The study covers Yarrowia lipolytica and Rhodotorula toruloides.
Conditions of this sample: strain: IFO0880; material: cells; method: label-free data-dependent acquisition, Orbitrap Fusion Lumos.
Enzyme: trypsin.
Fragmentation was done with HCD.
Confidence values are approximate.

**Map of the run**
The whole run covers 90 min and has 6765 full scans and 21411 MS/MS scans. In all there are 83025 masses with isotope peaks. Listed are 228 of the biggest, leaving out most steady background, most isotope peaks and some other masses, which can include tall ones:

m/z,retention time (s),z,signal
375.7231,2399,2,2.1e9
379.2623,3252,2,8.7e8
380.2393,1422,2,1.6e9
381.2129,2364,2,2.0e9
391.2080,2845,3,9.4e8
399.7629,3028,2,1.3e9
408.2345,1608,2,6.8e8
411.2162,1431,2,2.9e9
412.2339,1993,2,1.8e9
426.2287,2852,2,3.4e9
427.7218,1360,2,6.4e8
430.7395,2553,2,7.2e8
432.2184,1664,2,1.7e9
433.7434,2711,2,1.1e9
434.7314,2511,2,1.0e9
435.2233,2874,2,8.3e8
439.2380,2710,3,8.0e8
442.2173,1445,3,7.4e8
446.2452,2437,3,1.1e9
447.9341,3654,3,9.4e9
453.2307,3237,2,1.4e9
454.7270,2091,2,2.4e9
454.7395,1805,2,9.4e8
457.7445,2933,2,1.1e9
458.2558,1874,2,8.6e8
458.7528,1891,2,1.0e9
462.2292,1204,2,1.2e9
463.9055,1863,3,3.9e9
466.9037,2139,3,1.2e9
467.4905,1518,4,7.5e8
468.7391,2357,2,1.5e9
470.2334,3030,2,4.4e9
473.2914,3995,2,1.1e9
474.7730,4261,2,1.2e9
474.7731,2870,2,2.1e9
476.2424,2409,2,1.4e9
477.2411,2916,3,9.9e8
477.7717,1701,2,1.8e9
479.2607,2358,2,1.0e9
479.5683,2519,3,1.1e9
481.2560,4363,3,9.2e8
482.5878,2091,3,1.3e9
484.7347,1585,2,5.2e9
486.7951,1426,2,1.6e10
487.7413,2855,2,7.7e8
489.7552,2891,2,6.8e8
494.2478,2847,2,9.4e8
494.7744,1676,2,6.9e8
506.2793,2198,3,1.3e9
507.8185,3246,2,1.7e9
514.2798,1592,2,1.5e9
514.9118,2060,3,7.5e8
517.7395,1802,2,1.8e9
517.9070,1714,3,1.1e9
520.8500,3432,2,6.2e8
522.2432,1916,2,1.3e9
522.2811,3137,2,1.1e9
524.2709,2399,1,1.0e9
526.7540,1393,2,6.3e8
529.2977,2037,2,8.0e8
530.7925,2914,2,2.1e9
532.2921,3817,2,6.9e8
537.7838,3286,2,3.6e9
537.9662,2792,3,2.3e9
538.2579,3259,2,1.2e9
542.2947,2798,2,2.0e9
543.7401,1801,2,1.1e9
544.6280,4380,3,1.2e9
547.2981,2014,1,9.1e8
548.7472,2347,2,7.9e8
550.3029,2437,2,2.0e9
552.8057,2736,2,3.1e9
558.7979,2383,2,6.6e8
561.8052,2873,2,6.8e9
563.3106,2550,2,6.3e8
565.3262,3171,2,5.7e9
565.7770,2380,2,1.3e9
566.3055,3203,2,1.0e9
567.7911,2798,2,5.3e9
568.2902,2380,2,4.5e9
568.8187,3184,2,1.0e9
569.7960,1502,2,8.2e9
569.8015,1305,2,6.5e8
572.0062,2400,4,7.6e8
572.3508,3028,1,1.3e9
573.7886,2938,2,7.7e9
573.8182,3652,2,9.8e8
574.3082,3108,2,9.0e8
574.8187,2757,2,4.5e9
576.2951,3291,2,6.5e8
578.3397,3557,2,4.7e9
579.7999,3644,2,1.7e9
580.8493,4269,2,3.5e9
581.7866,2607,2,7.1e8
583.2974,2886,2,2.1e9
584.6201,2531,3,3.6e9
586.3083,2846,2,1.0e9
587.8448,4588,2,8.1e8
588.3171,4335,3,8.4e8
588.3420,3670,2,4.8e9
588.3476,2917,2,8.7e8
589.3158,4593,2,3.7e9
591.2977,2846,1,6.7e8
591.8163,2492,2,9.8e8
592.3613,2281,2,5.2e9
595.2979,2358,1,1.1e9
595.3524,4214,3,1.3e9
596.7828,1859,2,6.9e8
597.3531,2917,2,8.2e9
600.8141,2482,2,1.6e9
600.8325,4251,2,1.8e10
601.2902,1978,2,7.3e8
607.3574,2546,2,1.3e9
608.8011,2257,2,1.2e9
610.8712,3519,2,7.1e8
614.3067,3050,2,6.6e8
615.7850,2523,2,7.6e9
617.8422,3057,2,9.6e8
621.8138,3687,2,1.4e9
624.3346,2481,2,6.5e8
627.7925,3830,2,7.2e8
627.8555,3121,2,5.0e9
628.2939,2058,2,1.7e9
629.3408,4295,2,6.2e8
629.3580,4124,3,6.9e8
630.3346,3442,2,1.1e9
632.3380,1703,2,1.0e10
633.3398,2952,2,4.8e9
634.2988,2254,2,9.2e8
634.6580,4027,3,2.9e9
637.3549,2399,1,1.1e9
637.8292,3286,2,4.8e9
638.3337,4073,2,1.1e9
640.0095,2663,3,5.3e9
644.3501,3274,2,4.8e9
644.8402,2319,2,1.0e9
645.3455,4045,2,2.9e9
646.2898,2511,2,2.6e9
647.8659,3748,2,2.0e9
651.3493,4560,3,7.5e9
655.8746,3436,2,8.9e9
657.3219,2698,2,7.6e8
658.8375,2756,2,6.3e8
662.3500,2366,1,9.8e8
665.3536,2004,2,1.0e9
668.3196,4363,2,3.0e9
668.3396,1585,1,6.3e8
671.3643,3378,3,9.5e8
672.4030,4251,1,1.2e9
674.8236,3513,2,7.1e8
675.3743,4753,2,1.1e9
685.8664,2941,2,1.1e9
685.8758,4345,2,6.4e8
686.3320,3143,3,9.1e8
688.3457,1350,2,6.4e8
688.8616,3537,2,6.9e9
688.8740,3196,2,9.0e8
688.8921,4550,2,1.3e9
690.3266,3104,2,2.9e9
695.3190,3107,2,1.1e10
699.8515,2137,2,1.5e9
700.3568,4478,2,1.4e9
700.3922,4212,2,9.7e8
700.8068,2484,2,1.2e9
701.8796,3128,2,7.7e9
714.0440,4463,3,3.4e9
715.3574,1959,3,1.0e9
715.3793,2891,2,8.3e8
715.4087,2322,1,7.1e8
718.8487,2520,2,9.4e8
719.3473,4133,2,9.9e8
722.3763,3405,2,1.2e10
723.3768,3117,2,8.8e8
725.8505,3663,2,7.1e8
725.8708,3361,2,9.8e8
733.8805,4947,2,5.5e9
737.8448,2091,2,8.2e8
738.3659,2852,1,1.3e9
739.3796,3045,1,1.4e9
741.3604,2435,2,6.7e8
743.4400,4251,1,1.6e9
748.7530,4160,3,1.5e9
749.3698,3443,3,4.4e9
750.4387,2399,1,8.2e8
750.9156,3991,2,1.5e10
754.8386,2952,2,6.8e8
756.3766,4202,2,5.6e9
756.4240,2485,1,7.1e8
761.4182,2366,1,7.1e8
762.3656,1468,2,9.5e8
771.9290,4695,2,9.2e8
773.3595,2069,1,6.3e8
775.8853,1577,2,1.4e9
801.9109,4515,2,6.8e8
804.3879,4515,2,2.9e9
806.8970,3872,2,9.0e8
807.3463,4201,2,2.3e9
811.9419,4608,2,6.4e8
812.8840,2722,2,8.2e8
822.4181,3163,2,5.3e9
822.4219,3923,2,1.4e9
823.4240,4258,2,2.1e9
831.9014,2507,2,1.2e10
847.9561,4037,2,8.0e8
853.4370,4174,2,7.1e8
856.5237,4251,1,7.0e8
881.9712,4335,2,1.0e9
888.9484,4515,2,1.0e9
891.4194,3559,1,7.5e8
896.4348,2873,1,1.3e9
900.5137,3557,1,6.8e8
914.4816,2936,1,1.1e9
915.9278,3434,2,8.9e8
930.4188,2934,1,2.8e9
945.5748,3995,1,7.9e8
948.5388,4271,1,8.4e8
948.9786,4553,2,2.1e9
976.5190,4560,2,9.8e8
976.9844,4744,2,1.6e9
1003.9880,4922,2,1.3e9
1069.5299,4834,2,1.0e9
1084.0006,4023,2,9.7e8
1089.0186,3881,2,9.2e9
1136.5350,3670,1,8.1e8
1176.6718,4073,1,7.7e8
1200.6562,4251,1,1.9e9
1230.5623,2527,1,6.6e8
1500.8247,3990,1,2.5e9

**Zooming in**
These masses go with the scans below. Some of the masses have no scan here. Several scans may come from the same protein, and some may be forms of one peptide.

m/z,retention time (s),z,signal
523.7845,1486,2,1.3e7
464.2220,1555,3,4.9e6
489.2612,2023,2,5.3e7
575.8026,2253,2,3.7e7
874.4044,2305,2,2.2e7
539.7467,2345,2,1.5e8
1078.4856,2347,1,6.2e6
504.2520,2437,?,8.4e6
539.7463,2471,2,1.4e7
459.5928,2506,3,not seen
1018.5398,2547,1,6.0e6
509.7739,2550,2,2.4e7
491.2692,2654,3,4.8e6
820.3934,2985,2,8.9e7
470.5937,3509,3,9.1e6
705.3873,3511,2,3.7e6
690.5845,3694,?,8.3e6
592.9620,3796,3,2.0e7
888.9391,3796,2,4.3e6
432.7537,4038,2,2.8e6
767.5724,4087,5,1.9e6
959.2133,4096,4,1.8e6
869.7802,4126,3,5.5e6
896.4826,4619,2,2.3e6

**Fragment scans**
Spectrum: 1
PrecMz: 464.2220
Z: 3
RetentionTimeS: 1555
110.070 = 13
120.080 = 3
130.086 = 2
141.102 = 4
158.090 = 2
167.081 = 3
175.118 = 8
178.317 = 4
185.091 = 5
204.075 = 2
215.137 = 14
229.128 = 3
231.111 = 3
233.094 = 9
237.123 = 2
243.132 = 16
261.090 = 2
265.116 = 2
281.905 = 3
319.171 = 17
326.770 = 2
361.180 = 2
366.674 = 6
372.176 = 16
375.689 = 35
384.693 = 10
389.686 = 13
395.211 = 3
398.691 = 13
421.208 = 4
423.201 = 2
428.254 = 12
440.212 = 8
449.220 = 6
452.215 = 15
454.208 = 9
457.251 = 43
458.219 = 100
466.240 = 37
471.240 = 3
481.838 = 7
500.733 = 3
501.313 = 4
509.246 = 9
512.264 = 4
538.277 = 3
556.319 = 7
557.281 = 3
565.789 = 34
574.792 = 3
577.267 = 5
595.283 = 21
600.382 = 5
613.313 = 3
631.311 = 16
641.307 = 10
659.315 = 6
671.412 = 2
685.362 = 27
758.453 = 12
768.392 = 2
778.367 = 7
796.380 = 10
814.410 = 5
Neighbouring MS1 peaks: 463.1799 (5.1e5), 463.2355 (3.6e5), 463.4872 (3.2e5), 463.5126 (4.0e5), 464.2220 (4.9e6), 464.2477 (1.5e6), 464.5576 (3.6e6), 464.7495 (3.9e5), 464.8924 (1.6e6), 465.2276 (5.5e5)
Marked peaks: 110.070 (Imm-H), 120.080 (Imm-F), 158.090 (y1-NH3), 175.118 (y1), 233.094 (a2), 261.090 (b2), 319.171 (y3), 366.674 (y6++), 389.686 (b6-H2O++), 398.691 (b6++), 421.208 (y10+++), 449.220 (y4-NH3), 454.208 (b7-H2O++), 458.219 (p-H2O+++), 466.240 (y4), 500.733 (y8-NH3++), 509.246 (y8++), 512.264 (b4-H2O), 557.281 (y9-NH3++), 565.789 (y9++), 577.267 (y5-H2O), 595.283 (y5), 631.311 (y10++), 641.307 (b5-H2O), 659.315 (b5), 778.367 (b6-H2O), 796.380 (b6)
Interpretation: EMIREHEFGSR
Probability: 99%
Protein: BY PROTMAP: gi|472586536|gb|EMS24055.1| ATP-dependent DNA helicase Hrp3 [Rhodosporidium toruloides NP11] gi|647397939|emb|CDR41387.1| RHTO0S06e01398g1_1 [Rhodosporidium toruloides] (FGENESH: predicted gene_2.58, A0A0K3C841)

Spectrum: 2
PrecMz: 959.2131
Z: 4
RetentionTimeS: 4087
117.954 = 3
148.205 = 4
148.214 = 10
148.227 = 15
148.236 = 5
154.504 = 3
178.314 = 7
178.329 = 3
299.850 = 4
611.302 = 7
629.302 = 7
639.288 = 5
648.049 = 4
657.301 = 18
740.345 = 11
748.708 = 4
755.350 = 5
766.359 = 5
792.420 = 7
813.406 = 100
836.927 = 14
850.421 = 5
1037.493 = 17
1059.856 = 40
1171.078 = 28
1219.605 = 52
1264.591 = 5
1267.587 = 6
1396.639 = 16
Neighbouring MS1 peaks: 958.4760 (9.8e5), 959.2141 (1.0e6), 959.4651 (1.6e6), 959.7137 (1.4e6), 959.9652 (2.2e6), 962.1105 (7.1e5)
Marked peaks: 611.302 (int(PPSSIE)), 629.302 (a5), 639.288 (b5-H2O), 657.301 (b5), 748.708 (y22+++), 792.420 (y8), 813.406 (y24+++), 836.927 (y15++), 1037.493 (y20++), 1059.856 (y31+++), 1171.078 (y23++), 1219.605 (y24++), 1267.587 (b11), 1396.639 (b12)
Interpretation: EHYNLPPSSIEEPPGLGSAADHFRPDLDGSATSTIR
Probability: 60%
Protein: BHLH domain-containing protein (FGENESH: predicted gene_5.282, A0A0K3CI37), if the peptide is right

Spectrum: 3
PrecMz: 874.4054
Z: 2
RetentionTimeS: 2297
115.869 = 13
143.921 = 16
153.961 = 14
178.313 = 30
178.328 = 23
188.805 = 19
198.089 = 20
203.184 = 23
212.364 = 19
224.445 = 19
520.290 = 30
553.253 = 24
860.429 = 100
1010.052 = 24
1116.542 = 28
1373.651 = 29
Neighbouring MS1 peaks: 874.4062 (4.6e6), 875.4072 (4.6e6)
Marked peaks: 520.290 (y4), 860.429 (y7), 1116.542 (y9), 1373.651 (y11)
Interpretation: GGPYEQQQPNEPFTR
Probability: 90%
Protein: BHLH domain-containing protein (FGENESH: predicted gene_5.282, A0A0K3CI37)

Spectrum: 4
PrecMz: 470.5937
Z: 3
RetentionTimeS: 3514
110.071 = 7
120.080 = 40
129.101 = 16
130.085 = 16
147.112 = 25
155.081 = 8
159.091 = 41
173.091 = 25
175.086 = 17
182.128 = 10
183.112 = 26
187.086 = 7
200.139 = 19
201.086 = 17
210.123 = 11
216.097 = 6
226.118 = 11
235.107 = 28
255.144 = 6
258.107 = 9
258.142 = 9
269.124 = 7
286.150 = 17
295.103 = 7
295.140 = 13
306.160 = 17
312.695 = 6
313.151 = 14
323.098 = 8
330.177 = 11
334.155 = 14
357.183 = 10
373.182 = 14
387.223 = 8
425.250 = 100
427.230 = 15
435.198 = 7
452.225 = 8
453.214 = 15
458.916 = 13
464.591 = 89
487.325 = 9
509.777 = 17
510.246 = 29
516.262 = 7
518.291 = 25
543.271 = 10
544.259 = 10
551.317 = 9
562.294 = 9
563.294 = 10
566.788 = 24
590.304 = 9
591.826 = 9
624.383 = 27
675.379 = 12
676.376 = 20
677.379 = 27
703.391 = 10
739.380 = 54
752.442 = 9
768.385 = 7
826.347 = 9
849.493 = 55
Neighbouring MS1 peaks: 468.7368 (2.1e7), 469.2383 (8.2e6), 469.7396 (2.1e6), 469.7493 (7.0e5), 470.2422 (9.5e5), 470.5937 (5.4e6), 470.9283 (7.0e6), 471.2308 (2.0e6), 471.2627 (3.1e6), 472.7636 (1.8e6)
Marked peaks: 110.071 (Imm-H), 120.080 (Imm-F), 129.101 (y1-H2O), 130.085 (y1-NH3), 147.112 (y1), 159.091 (Imm-W), 200.139 (a2), 210.123 (b2-H2O), 226.118 (int(PQ)), 306.160 (int(FW-CO)), 312.695 (y5++), 334.155 (int(FW)), 425.250 (y7++), 464.591 (p-H2O+++), 487.325 (y4), 509.777 (y8-NH3++), 510.246 (b8-H2O++), 518.291 (y8++), 543.271 (b4-H2O), 544.259 (b4-NH3), 566.788 (b9-H2O++), 590.304 (int(PQHNL)), 591.826 (y9++), 624.383 (y5), 703.391 (int(PQHNLL)), 752.442 (y6), 768.385 (b6-H2O), 849.493 (y7)
Interpretation: QVFWPQHNLLK
Probability: 99%
Protein: BY PROTMAP: gi|472586536|gb|EMS24055.1| ATP-dependent DNA helicase Hrp3 [Rhodosporidium toruloides NP11] gi|647397939|emb|CDR41387.1| RHTO0S06e01398g1_1 [Rhodosporidium toruloides] (FGENESH: predicted gene_2.58, A0A0K3C841)

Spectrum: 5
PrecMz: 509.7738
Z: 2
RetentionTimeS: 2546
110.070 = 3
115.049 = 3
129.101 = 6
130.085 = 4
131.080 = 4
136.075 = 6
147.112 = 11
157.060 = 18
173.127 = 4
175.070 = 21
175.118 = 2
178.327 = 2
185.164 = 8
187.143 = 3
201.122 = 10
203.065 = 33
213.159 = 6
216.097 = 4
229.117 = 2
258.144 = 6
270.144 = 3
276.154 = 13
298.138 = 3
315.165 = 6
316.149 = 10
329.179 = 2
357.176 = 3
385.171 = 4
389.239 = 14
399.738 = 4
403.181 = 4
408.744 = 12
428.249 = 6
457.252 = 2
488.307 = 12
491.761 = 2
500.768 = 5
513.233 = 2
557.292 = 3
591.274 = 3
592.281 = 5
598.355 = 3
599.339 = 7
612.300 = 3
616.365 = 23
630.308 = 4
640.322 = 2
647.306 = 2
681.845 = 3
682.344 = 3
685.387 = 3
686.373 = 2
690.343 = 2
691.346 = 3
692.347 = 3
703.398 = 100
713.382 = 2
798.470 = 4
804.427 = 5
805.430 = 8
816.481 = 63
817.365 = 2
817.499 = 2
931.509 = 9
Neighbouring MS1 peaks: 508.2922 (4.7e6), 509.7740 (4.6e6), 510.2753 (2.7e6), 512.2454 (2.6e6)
Marked peaks: 129.101 (y1-H2O), 130.085 (y1-NH3), 147.112 (y1), 173.127 (int(LS-CO)), 175.070 (a2), 185.164 (int(VI-CO)), 201.122 (int(LS)), 203.065 (b2), 213.159 (int(VI)), 216.097 (int(SQ)), 229.117 (int(DL)), 258.144 (y2-H2O), 276.154 (y2), 298.138 (b3-H2O), 315.165 (int(SQV)), 316.149 (b3), 329.179 (int(LSQ)), 385.171 (b4-H2O), 389.239 (y3), 399.738 (y7-H2O++), 403.181 (b4), 408.744 (y7++), 428.249 (int(LSQV)), 457.252 (y8-H2O++), 488.307 (y4), 500.768 (p-H2O++), 513.233 (b5-H2O), 598.355 (y5-H2O), 599.339 (y5-NH3), 612.300 (b6-H2O), 616.365 (y5), 630.308 (b6), 685.387 (y6-H2O), 686.373 (y6-NH3), 703.398 (y6), 798.470 (y7-H2O), 816.481 (y7), 931.509 (y8)
Interpretation: SDLSQVIEK
Probability: 99%
Protein: Cystathionine gamma-synthase (AAT19DRAFT_16725, A0A2T0A462)

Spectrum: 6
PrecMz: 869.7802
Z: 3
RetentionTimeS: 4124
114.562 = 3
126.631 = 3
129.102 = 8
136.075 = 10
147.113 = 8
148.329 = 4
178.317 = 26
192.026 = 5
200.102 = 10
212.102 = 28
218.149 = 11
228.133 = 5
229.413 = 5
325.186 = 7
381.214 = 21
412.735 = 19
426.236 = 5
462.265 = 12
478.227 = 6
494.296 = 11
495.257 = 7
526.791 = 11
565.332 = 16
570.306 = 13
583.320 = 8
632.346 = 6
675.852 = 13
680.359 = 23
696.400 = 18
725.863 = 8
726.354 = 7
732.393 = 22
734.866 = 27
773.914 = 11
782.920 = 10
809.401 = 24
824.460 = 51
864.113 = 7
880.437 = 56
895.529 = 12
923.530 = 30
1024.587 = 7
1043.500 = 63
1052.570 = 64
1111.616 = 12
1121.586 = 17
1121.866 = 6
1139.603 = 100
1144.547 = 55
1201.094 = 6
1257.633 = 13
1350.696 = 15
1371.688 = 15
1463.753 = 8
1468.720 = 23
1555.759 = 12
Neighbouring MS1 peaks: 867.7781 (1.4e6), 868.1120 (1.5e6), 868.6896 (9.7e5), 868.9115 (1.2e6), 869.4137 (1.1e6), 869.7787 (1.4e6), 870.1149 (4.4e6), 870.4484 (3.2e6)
Marked peaks: 129.102 (y1-H2O), 136.075 (Imm-Y), 147.113 (y1), 212.102 (int(PN)), 218.149 (y2), 228.133 (int(QV)), 325.186 (int(PNL)), 381.214 (y3), 412.735 (b7++), 426.236 (int(PNLT)), 462.265 (b8++), 494.296 (y4), 526.791 (b9++), 565.332 (y5), 570.306 (b10++), 583.320 (b5), 675.852 (b12++), 680.359 (y6), 696.400 (b6), 725.863 (y13-H2O++), 726.354 (y13-NH3++), 732.393 (b13++), 734.866 (y13++), 773.914 (b14-H2O++), 782.920 (b14++), 809.401 (y7), 824.460 (b7), 880.437 (y8), 895.529 (a8), 923.530 (b8), 1043.500 (y9), 1052.570 (b9), 1121.586 (b10-H2O), 1139.603 (b10), 1144.547 (y10), 1257.633 (y11), 1350.696 (b12), 1468.720 (y13), 1555.759 (y14)
Interpretation: RPLESIQVESPNLTYAEDALYAK
Probability: 99%
Protein: Inositol-3-phosphate synthase (FGENESH: predicted gene_12.62, A0A0K3CS79)

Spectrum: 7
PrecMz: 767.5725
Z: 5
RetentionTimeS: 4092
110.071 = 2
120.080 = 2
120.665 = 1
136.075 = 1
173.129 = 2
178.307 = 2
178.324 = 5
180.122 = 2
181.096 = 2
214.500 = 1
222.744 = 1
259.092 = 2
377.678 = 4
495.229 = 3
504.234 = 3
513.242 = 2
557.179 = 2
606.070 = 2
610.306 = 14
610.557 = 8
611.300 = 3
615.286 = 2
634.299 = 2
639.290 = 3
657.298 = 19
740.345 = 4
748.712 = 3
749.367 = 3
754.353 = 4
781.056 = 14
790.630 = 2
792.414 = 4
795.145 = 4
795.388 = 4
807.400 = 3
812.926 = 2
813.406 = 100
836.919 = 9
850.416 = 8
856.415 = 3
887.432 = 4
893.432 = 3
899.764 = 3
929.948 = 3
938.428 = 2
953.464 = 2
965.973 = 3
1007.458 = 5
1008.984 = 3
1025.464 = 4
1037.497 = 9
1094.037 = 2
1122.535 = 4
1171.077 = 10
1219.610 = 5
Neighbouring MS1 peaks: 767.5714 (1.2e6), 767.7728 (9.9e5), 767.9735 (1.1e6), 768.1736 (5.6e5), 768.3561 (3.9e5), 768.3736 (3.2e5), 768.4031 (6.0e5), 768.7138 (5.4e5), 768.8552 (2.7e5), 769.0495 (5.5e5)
Marked peaks: 110.071 (Imm-H), 120.080 (Imm-F), 136.075 (Imm-Y), 259.092 (int(EE)), 377.678 (b6++), 504.234 (b9-H2O++), 513.242 (b9++), 611.300 (int(PPSSIE)), 634.299 (b11++), 639.290 (b5-H2O), 657.298 (b5), 748.712 (y22+++), 754.353 (b6), 781.056 (y23+++), 792.414 (y8), 813.406 (y24+++), 836.919 (y15++), 856.415 (y25+++), 929.948 (y17++), 938.428 (b8), 1007.458 (b9-H2O), 1008.984 (y19++), 1025.464 (b9), 1037.497 (y20++), 1094.037 (y21++), 1122.535 (y22++), 1171.077 (y23++), 1219.610 (y24++)
Interpretation: EHYNLPPSSIEEPPGLGSAADHFRPDLDGSATSTIR
Probability: 90%
Protein: BHLH domain-containing protein (FGENESH: predicted gene_5.282, A0A0K3CI37)

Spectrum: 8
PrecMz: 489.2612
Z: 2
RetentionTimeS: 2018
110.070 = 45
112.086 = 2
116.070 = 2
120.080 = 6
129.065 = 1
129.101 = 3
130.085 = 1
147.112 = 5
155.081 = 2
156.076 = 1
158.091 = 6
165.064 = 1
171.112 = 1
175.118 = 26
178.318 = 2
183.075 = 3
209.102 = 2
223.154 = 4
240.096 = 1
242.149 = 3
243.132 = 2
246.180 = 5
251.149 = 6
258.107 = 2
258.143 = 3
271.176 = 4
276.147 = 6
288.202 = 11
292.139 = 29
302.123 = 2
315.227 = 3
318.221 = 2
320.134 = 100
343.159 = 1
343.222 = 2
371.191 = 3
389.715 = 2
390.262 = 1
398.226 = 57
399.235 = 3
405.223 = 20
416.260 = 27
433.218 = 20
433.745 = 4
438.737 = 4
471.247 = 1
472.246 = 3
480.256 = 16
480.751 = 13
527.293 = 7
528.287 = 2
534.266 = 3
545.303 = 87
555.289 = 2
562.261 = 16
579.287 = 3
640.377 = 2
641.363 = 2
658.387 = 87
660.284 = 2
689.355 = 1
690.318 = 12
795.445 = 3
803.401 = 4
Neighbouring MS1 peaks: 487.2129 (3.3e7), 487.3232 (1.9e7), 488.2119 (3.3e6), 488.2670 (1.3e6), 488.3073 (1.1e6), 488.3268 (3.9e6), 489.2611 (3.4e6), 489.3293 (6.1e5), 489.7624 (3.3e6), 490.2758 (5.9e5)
Marked peaks: 110.070 (Imm-H), 112.086 (Imm-R-NH3), 155.081 (a2), 158.091 (y1-NH3), 165.064 (b2-H2O), 175.118 (y1), 183.075 (b2), 209.102 (int(AH)), 223.154 (int(HL-CO)), 240.096 (int(EQ-H2O)), 242.149 (int(QI)), 243.132 (int(LE)), 251.149 (int(HL)), 258.107 (int(EQ)), 271.176 (y2-NH3), 288.202 (y2), 292.139 (a3), 302.123 (b3-H2O), 320.134 (b3), 371.191 (int(LEQ)), 389.715 (y6-NH3++), 398.226 (y6++), 399.235 (y3-NH3), 405.223 (a4), 416.260 (y3), 433.218 (b4), 433.745 (y7++), 480.256 (p-H2O++), 480.751 (p-NH3++), 527.293 (y4-H2O), 534.266 (a5), 545.303 (y4), 562.261 (b5), 640.377 (y5-H2O), 641.363 (y5-NH3), 658.387 (y5), 690.318 (b6), 795.445 (y6), 803.401 (b7)
Interpretation: (pyro)-QAHLEQIR
Probability: 99%
Protein: Inositol-3-phosphate synthase (FGENESH: predicted gene_12.62, A0A0K3CS79)

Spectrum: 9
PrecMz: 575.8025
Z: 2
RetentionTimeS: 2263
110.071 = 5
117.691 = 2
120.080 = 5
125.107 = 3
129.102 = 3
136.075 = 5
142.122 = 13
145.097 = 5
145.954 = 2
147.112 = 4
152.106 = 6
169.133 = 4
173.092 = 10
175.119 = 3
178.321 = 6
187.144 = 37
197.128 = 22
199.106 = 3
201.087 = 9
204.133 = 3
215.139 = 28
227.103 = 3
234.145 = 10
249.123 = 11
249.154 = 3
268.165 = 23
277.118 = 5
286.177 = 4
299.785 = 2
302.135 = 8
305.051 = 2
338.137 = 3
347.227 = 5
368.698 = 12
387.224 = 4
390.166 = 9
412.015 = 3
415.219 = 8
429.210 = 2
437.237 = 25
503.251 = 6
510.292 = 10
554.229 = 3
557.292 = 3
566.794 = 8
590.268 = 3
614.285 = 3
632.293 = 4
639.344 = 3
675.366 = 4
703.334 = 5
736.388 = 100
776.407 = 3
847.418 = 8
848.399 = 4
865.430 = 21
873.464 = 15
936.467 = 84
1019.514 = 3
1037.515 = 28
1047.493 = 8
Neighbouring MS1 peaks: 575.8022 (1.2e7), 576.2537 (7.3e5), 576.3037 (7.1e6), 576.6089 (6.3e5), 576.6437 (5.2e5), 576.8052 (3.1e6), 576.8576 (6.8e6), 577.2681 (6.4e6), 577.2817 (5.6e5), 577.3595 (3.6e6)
Marked peaks: 129.102 (y1-H2O), 136.075 (Imm-Y), 145.097 (int(TA-CO)), 147.112 (y1), 173.092 (int(TA)), 187.144 (a2), 197.128 (b2-H2O), 199.106 (int(EP-CO)), 201.087 (int(AE)), 215.139 (b2), 227.103 (int(EP)), 234.145 (y2), 268.165 (b3-H2O), 286.177 (b3), 302.135 (int(TAE)), 347.227 (y3), 368.698 (y6++), 387.224 (a4), 390.166 (int(PEY)), 415.219 (b4), 503.251 (int(PEYI)), 510.292 (y4), 566.794 (p-H2O++), 736.388 (y6), 847.418 (y7-H2O), 848.399 (y7-NH3), 865.430 (y7), 936.467 (y8), 1019.514 (y9-H2O), 1037.515 (y9)
Interpretation: LTAEPEYISK
Probability: 99%
Protein: BY PROTMAP: gi|472586536|gb|EMS24055.1| ATP-dependent DNA helicase Hrp3 [Rhodosporidium toruloides NP11] gi|647397939|emb|CDR41387.1| RHTO0S06e01398g1_1 [Rhodosporidium toruloides] (FGENESH: predicted gene_2.58, A0A0K3C841)

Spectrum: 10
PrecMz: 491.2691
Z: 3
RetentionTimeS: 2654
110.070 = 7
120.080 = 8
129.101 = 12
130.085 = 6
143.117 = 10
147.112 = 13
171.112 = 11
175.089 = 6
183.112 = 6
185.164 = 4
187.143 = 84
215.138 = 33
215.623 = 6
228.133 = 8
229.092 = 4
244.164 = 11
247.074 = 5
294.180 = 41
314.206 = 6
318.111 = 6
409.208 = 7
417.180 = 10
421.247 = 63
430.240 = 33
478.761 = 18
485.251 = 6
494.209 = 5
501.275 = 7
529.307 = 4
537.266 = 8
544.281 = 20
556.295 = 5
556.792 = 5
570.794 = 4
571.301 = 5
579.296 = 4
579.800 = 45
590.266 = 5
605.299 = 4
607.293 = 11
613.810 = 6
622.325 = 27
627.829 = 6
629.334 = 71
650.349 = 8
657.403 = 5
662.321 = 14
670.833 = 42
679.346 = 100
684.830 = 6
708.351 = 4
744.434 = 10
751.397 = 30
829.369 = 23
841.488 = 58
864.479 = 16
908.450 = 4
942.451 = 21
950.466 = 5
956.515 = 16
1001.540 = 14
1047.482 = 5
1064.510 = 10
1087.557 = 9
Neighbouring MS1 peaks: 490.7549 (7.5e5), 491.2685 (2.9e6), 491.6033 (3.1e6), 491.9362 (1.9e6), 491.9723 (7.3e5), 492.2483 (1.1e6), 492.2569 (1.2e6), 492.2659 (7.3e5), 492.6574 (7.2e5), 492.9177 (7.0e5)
Marked peaks: 129.101 (y1-H2O), 130.085 (y1-NH3), 143.117 (int(VA-CO)), 147.112 (y1), 171.112 (int(VA)), 187.143 (a2), 215.138 (b2), 247.074 (int(MD)), 314.206 (b3), 318.111 (int(AMD)), 417.180 (int(VAMD)), 421.247 (y8++), 478.761 (y9++), 544.281 (y10++), 570.794 (y11-H2O++), 579.800 (y11++), 629.334 (y12++), 657.403 (y6), 744.434 (y7), 841.488 (y8), 956.515 (y9), 1087.557 (y10)
Interpretation: TLVAMDPSSGRPLK
Probability: 99%
Protein: BY PROTMAP: gi|472584991|gb|EMS22566.1| acyl-CoA thioesteraes 11 [Rhodosporidium toruloides NP11] gi|647400872|emb|CDR46707.1| RHTO0S13e00452g1_1 [Rhodosporidium toruloides] (FGENESH: predicted gene_3.261, A0A0K3C8A7)

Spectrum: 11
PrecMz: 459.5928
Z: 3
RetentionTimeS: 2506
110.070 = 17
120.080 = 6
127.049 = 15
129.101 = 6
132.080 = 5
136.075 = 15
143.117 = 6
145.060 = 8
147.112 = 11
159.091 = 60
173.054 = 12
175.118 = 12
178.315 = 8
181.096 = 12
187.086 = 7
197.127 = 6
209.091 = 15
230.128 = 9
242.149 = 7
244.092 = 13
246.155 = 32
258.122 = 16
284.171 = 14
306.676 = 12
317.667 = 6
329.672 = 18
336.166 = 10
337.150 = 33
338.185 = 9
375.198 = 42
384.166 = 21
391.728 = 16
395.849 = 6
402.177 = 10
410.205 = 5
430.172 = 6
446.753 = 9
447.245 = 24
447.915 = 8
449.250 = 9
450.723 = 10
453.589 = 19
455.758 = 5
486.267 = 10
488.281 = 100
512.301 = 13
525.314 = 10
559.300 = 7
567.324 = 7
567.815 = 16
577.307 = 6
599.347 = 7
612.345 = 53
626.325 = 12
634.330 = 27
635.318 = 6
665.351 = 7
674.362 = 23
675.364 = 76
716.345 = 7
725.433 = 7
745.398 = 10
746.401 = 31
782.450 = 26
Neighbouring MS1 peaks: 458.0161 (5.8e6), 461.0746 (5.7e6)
Marked peaks: 110.070 (Imm-H), 129.101 (y1-H2O), 147.112 (y1), 209.091 (b2-NH3), 284.171 (y2), 306.676 (y5++), 336.166 (b3-H2O), 337.150 (b3-NH3), 391.728 (y7++), 446.753 (y8-H2O++), 447.245 (y8-NH3++), 449.250 (b4-H2O), 453.589 (p-H2O+++), 455.758 (y8++), 512.301 (y9++), 525.314 (y4), 567.324 (y10-H2O++), 567.815 (y10-NH3++), 577.307 (b5-H2O), 612.345 (y5), 634.330 (b6-H2O), 635.318 (b6-NH3), 725.433 (y6), 782.450 (y7)
Interpretation: QPQLQGLSLQHK
Probability: 99%
Protein: BY PROTMAP: gi|342320931|gb|EGU12869.1| Proteophosphoglycan ppg4 [Rhodotorula glutinis ATCC 204091] (FGENESH: predicted gene_5.295, A0A0K3CAW4)

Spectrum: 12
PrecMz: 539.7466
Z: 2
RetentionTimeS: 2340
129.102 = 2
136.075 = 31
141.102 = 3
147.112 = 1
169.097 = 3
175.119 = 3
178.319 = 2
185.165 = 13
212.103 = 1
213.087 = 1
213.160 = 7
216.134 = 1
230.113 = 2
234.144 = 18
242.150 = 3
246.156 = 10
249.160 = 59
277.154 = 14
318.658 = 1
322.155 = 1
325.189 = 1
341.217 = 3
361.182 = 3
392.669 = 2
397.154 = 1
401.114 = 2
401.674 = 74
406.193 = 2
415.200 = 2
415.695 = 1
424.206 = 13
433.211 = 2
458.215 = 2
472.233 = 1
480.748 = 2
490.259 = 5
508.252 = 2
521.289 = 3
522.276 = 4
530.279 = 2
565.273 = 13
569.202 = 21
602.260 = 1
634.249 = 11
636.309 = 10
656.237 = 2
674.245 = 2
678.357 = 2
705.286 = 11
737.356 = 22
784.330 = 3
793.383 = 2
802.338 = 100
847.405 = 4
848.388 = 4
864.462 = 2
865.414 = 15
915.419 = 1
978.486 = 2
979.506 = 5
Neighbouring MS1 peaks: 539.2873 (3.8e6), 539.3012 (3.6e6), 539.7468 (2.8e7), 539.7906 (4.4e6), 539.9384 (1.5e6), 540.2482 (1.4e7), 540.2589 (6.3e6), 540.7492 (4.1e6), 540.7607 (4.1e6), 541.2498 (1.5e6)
Marked peaks: 129.102 (y1-H2O), 136.075 (Imm-Y), 141.102 (int(PA-CO)), 147.112 (y1), 169.097 (int(PA)), 216.134 (y2-H2O), 234.144 (y2), 249.160 (a2), 277.154 (b2), 392.669 (y7-H2O++), 397.154 (int(PAC(nem))), 401.114 (int(C(nem)GD)), 401.674 (y7++), 406.193 (y4), 458.215 (y8++), 569.202 (int(PAC(nem)GD)), 634.249 (y5), 656.237 (int(PAC(nem)GDS)), 705.286 (y6), 784.330 (y7-H2O), 802.338 (y7), 915.419 (y8)
Interpretation: YLPAC(nem)GDSK
Probability: 99%
Protein: Inositol-3-phosphate synthase (FGENESH: predicted gene_12.62, A0A0K3CS79)

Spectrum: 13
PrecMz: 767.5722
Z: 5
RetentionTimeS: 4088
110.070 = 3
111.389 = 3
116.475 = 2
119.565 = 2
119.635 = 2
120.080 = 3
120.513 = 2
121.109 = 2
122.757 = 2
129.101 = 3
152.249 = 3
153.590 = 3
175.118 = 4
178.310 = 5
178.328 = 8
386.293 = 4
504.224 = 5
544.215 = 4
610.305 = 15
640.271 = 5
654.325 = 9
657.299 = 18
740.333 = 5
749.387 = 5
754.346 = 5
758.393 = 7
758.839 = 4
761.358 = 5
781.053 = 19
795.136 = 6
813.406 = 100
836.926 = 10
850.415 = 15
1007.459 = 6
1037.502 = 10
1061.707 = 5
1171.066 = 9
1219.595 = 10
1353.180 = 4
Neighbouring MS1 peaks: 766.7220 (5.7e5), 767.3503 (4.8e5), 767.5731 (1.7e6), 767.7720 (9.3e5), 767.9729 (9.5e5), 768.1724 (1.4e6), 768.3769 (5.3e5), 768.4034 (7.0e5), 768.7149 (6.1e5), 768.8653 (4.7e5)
Same precursor as scan 7 and at about the same time. Shared peaks include scan 7's b5, b6, y15++, y20++, y23++, y23+++, y24++ and y24+++.
Marked peaks: 110.070 (Imm-H), 120.080 (Imm-F), 175.118 (y1), 504.224 (b9-H2O++), 544.215 (b4), 640.271 (b5-NH3), 657.299 (b5), 754.346 (b6), 781.053 (y23+++), 813.406 (y24+++), 836.926 (y15++), 1007.459 (b9-H2O), 1037.502 (y20++), 1171.066 (y23++), 1219.595 (y24++)
Interpretation: EHYNLPPSSIEEPPGLGSAADHFRPDLDGSATSTIR
Probability: 60%
Protein: BHLH domain-containing protein (FGENESH: predicted gene_5.282, A0A0K3CI37), if the peptide is right

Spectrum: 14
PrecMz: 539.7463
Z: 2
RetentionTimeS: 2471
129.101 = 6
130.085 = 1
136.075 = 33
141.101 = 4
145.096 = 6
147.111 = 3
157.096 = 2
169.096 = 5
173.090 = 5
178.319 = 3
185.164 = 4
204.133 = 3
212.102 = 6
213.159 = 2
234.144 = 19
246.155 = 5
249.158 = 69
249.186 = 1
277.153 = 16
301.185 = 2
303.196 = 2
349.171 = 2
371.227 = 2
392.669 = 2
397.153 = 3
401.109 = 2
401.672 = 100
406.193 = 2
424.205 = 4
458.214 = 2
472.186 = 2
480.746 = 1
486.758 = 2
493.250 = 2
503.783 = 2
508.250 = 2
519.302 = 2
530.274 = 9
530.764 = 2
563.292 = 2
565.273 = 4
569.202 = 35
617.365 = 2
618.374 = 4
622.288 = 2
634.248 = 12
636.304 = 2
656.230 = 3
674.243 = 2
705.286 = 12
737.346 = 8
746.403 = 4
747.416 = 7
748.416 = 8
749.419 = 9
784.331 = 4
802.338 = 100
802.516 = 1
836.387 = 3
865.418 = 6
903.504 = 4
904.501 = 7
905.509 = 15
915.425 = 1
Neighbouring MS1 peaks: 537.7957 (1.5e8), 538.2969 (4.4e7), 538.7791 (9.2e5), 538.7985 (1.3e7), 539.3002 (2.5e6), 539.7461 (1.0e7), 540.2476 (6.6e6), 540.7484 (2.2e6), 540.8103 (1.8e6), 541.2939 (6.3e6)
The same precursor as scan 12, but 2 min later. Shared peaks include scan 12's y2, y4, y5, y6, y7, y7++, y8 and y8++.
Marked peaks: 129.101 (y1-H2O), 130.085 (y1-NH3), 136.075 (Imm-Y), 141.101 (int(PA-CO)), 147.111 (y1), 169.096 (int(PA)), 234.144 (y2), 249.158 (a2), 277.153 (b2), 349.171 (y3), 392.669 (y7-H2O++), 397.153 (int(PAC(nem))), 401.109 (int(C(nem)GD)), 401.672 (y7++), 406.193 (y4), 458.214 (y8++), 569.202 (int(PAC(nem)GD)), 634.248 (y5), 656.230 (int(PAC(nem)GDS)), 705.286 (y6), 784.331 (y7-H2O), 802.338 (y7), 915.425 (y8)
Interpretation: YLPAC(nem)GDSK
Probability: 99%
Protein: Inositol-3-phosphate synthase (FGENESH: predicted gene_12.62, A0A0K3CS79)

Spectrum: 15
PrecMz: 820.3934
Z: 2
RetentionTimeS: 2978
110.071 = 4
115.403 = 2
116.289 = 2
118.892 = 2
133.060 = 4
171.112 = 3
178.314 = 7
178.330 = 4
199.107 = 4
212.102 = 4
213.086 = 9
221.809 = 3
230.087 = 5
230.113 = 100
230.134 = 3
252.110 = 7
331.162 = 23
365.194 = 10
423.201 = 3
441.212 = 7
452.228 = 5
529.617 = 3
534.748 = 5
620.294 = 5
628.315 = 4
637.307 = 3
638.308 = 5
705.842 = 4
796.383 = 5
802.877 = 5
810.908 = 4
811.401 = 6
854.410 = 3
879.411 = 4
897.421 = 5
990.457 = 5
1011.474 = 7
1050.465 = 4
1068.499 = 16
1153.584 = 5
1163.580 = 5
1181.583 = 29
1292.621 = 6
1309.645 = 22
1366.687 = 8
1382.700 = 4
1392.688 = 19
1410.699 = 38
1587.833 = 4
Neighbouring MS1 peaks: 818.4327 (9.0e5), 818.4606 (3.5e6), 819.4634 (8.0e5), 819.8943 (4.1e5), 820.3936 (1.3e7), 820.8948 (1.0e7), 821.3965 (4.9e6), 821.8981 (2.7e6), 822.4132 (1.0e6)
Marked peaks: 110.071 (Imm-H), 133.060 (y1), 171.112 (int(GI)), 199.107 (int(TP)), 212.102 (y2-H2O), 213.086 (y2-NH3), 230.113 (y2), 252.110 (b2), 331.162 (y3), 365.194 (b3), 441.212 (y4-H2O), 452.228 (b4), 534.748 (b10++), 620.294 (b5-H2O), 638.308 (b5), 705.842 (b13++), 796.383 (b7), 811.401 (p-H2O++), 879.411 (b8-H2O), 897.421 (b8), 1011.474 (b9), 1050.465 (b10-H2O), 1068.499 (b10), 1153.584 (a11), 1163.580 (b11-H2O), 1181.583 (b11), 1292.621 (b12-NH3), 1309.645 (b12), 1392.688 (b13-H2O), 1410.699 (b13)
Interpretation: HNISWGTTNGIQTPN
Probability: 99%
Protein: Inositol-3-phosphate synthase (FGENESH: predicted gene_12.62, A0A0K3CS79)

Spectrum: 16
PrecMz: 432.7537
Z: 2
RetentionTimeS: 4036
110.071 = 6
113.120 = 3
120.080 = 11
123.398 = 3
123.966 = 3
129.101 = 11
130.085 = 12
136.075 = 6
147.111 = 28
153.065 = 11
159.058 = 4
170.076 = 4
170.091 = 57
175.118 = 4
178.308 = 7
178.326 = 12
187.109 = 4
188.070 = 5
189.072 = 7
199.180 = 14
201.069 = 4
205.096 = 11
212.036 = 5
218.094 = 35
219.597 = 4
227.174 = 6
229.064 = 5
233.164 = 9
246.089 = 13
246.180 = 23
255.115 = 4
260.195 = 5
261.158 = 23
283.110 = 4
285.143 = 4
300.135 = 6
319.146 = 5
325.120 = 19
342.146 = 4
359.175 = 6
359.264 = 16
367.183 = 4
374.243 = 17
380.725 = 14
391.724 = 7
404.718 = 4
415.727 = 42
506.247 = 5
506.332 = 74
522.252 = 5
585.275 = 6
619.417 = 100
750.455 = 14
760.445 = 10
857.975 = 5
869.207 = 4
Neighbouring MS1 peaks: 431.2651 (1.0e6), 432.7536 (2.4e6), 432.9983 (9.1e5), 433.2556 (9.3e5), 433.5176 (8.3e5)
Marked peaks: 120.080 (Imm-F), 129.101 (y1-H2O), 130.085 (y1-NH3), 147.111 (y1), 218.094 (a2), 229.064 (b2-NH3), 233.164 (int(LF-CO)), 246.089 (b2), 246.180 (y2), 261.158 (int(LF)), 342.146 (b3-NH3), 359.175 (b3), 359.264 (y3), 374.243 (int(LFL)), 506.247 (b4), 506.332 (y4), 619.417 (y5), 750.455 (y6)
Interpretation: NMLFLVK
Probability: 99%
Protein: BY PROTMAP: gi|472586536|gb|EMS24055.1| ATP-dependent DNA helicase Hrp3 [Rhodosporidium toruloides NP11] gi|647397939|emb|CDR41387.1| RHTO0S06e01398g1_1 [Rhodosporidium toruloides] (FGENESH: predicted gene_2.58, A0A0K3C841)

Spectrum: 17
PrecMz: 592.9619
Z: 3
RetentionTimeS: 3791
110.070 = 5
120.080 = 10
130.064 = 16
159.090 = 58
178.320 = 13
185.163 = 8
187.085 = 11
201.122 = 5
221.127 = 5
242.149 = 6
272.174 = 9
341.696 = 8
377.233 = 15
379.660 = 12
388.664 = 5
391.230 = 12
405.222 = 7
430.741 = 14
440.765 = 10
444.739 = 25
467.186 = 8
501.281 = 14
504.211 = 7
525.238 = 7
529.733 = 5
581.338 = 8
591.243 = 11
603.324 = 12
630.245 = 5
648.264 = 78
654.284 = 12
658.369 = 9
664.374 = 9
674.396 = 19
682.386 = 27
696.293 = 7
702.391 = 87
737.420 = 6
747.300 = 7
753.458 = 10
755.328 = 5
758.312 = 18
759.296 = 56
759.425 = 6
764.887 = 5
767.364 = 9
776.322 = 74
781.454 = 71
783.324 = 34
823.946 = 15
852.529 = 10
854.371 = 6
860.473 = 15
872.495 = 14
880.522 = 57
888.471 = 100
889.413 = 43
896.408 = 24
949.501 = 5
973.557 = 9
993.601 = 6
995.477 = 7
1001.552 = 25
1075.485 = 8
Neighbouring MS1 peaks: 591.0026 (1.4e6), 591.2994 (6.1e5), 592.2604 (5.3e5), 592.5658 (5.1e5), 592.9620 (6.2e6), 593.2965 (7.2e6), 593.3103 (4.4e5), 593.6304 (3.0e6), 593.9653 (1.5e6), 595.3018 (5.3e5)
Marked peaks: 120.080 (Imm-F), 159.090 (Imm-W), 201.122 (int(TV)), 221.127 (a2), 242.149 (int(LQ)), 379.660 (y6-H2O++), 388.664 (y6++), 405.222 (b3), 444.739 (b7++), 501.281 (b8++), 504.211 (y3), 529.733 (y8-NH3++), 591.243 (y4), 603.324 (b5), 648.264 (y5), 674.396 (a6), 702.391 (b6), 758.312 (y6-H2O), 759.296 (y6-NH3), 764.887 (y12++), 776.322 (y6), 860.473 (a7), 888.471 (b7), 889.413 (y7), 973.557 (a8), 1001.552 (b8), 1075.485 (y8)
Interpretation: TFRPTVWLQGSC(nem)EK
Probability: 99%
Protein: L-ornithine N(5)-monooxygenase [NAD(P)H] (FGENESH: predicted gene_15.170, A0A0K3CPW6)

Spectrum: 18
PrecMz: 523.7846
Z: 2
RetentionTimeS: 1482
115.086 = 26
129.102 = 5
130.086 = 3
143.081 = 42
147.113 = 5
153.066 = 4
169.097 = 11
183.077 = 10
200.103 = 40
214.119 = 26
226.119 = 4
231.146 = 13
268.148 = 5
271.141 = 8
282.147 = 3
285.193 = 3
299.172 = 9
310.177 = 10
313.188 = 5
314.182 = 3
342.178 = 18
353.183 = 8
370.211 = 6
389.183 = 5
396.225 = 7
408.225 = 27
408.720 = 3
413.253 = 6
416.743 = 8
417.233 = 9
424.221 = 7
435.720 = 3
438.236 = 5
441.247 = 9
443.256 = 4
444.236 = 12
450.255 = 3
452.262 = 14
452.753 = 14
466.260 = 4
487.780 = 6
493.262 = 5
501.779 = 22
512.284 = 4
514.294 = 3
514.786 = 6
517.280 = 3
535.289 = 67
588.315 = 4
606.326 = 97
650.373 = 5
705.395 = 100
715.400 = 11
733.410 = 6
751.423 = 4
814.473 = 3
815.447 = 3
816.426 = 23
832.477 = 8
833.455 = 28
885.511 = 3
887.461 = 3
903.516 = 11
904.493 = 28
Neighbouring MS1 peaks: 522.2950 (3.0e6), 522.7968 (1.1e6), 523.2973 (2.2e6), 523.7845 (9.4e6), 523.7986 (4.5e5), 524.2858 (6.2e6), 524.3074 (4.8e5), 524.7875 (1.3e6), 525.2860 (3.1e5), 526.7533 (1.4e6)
Marked peaks: 115.086 (a2), 129.102 (y1-H2O), 130.086 (y1-NH3), 143.081 (b2), 147.113 (y1), 169.097 (int(AP)), 200.103 (int(AQ)), 214.119 (b3), 226.119 (int(APG)), 268.148 (y5++), 271.141 (int(AAQ)), 299.172 (int(AQV)), 310.177 (y2), 314.182 (a4), 342.178 (b4), 370.211 (int(AAQV)), 389.183 (int(PGAY)), 396.225 (int(QVAP)), 408.720 (y8-NH3++), 413.253 (a5), 417.233 (y8++), 424.221 (b5-NH3), 438.236 (y4), 441.247 (b5), 444.236 (y9-NH3++), 452.753 (y9++), 512.284 (b6), 514.786 (p-H2O++), 535.289 (y5), 606.326 (y6), 705.395 (y7), 816.426 (y8-NH3), 833.455 (y8), 887.461 (y9-NH3), 904.493 (y9)
Interpretation: AAAQVAPGAYK
Probability: 99%
Protein: BY PROTMAP: gi|472586536|gb|EMS24055.1| ATP-dependent DNA helicase Hrp3 [Rhodosporidium toruloides NP11] gi|647397939|emb|CDR41387.1| RHTO0S06e01398g1_1 [Rhodosporidium toruloides] (FGENESH: predicted gene_2.58, A0A0K3C841)

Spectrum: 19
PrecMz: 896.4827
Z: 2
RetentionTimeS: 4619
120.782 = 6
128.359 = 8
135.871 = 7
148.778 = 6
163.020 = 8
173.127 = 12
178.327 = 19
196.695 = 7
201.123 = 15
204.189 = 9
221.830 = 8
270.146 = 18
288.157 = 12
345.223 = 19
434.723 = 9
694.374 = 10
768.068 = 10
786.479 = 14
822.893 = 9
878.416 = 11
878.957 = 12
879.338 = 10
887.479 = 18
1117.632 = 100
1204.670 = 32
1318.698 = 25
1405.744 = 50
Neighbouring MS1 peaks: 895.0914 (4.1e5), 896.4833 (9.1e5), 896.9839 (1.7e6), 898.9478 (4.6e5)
Marked peaks: 173.127 (a2), 201.123 (b2), 270.146 (b3-H2O), 288.157 (b3), 345.223 (y3), 694.374 (y13-H2O++), 786.479 (y7), 887.479 (p-H2O++), 1117.632 (y10), 1204.670 (y11), 1318.698 (y12), 1405.744 (y13)
Interpretation: SLSVSNSPSFTVQILGR
Probability: 99%
Protein: Adenylyl cyclase-associated protein (AAT19DRAFT_15337, A0A2T0A6Z2)

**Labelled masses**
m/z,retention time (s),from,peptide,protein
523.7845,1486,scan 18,AAAQVAPGAYK,BY PROTMAP: gi|472586536|gb|EMS24055.1| ATP-dependent DNA helicase Hrp3 [Rhodosporidium toruloides NP11] gi|647397939|emb|CDR41387.1| RHTO0S06e01398g1_1 [Rhodosporidium toruloides] (A0A0K3C841)
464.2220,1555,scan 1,EMIREHEFGSR,BY PROTMAP: gi|472586536|gb|EMS24055.1| ATP-dependent DNA helicase Hrp3 [Rhodosporidium toruloides NP11] gi|647397939|emb|CDR41387.1| RHTO0S06e01398g1_1 [Rhodosporidium toruloides] (A0A0K3C841)
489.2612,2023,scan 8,(pyro)-QAHLEQIR,Inositol-3-phosphate synthase (A0A0K3CS79)
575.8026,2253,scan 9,LTAEPEYISK,BY PROTMAP: gi|472586536|gb|EMS24055.1| ATP-dependent DNA helicase Hrp3 [Rhodosporidium toruloides NP11] gi|647397939|emb|CDR41387.1| RHTO0S06e01398g1_1 [Rhodosporidium toruloides] (A0A0K3C841)
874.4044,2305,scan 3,GGPYEQQQPNEPFTR,BHLH domain-containing protein (A0A0K3CI37)
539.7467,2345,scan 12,YLPAC(nem)GDSK,Inositol-3-phosphate synthase (A0A0K3CS79)
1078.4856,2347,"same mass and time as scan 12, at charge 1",YLPAC(nem)GDSK,Inositol-3-phosphate synthase (A0A0K3CS79)
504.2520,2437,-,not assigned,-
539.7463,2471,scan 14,YLPAC(nem)GDSK,Inositol-3-phosphate synthase (A0A0K3CS79)
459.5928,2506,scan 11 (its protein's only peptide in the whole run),QPQLQGLSLQHK,BY PROTMAP: gi|342320931|gb|EGU12869.1| Proteophosphoglycan ppg4 [Rhodotorula glutinis ATCC 204091] (A0A0K3CAW4) (rests on one peptide)
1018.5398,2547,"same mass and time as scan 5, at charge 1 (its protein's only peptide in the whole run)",SDLSQVIEK,Cystathionine gamma-synthase (A0A2T0A462) (rests on one peptide)
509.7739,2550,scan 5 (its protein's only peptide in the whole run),SDLSQVIEK,Cystathionine gamma-synthase (A0A2T0A462) (rests on one peptide)
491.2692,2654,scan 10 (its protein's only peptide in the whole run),TLVAMDPSSGRPLK,BY PROTMAP: gi|472584991|gb|EMS22566.1| acyl-CoA thioesteraes 11 [Rhodosporidium toruloides NP11] gi|647400872|emb|CDR46707.1| RHTO0S13e00452g1_1 [Rhodosporidium toruloides] (A0A0K3C8A7) (rests on one peptide)
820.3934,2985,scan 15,HNISWGTTNGIQTPN,Inositol-3-phosphate synthase (A0A0K3CS79)
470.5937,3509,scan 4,QVFWPQHNLLK,BY PROTMAP: gi|472586536|gb|EMS24055.1| ATP-dependent DNA helicase Hrp3 [Rhodosporidium toruloides NP11] gi|647397939|emb|CDR41387.1| RHTO0S06e01398g1_1 [Rhodosporidium toruloides] (A0A0K3C841)
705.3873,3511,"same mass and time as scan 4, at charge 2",QVFWPQHNLLK,BY PROTMAP: gi|472586536|gb|EMS24055.1| ATP-dependent DNA helicase Hrp3 [Rhodosporidium toruloides NP11] gi|647397939|emb|CDR41387.1| RHTO0S06e01398g1_1 [Rhodosporidium toruloides] (A0A0K3C841)
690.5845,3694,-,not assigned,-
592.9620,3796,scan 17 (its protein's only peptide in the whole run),TFRPTVWLQGSC(nem)EK,L-ornithine N(5)-monooxygenase [NAD(P)H] (A0A0K3CPW6) (rests on one peptide)
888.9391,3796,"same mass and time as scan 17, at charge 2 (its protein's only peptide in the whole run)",TFRPTVWLQGSC(nem)EK,L-ornithine N(5)-monooxygenase [NAD(P)H] (A0A0K3CPW6) (rests on one peptide)
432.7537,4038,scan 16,NMLFLVK,BY PROTMAP: gi|472586536|gb|EMS24055.1| ATP-dependent DNA helicase Hrp3 [Rhodosporidium toruloides NP11] gi|647397939|emb|CDR41387.1| RHTO0S06e01398g1_1 [Rhodosporidium toruloides] (A0A0K3C841)
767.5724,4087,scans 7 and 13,EHYNLPPSSIEEPPGLGSAADHFRPDLDGSATSTIR,BHLH domain-containing protein (A0A0K3CI37)
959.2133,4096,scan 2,EHYNLPPSSIEEPPGLGSAADHFRPDLDGSATSTIR (uncertain),"BHLH domain-containing protein (A0A0K3CI37), if the peptide is right"
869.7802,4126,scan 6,RPLESIQVESPNLTYAEDALYAK,Inositol-3-phosphate synthase (A0A0K3CS79)
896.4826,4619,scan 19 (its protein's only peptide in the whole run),SLSVSNSPSFTVQILGR,Adenylyl cyclase-associated protein (A0A2T0A6Z2) (rests on one peptide)

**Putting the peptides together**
- Scans 1, 4, 9, 16 and 18: 5 peptides of BY PROTMAP: gi|472586536|gb|EMS24055.1| ATP-dependent DNA helicase Hrp3 [Rhodosporidium toruloides NP11] gi|647397939|emb|CDR41387.1| RHTO0S06e01398g1_1 [Rhodosporidium toruloides] (FGENESH: predicted gene_2.58, A0A0K3C841). These scans cover residues 339-345, 377-387, 495-504, 596-606 and 1085-1095 of its 1636 residues.
- Scans 3 and 7: 2 peptides of BHLH domain-containing protein (FGENESH: predicted gene_5.282, A0A0K3CI37). These scans cover residues 359-373 and 577-612 of its 740 residues. Scans 2 and 13 may belong here too.
- Scans 6, 8, 12, 14 and 15: 4 peptides of Inositol-3-phosphate synthase (FGENESH: predicted gene_12.62, A0A0K3CS79). These scans cover residues 54-76, 140-154, 259-266 and 461-469 of its 588 residues.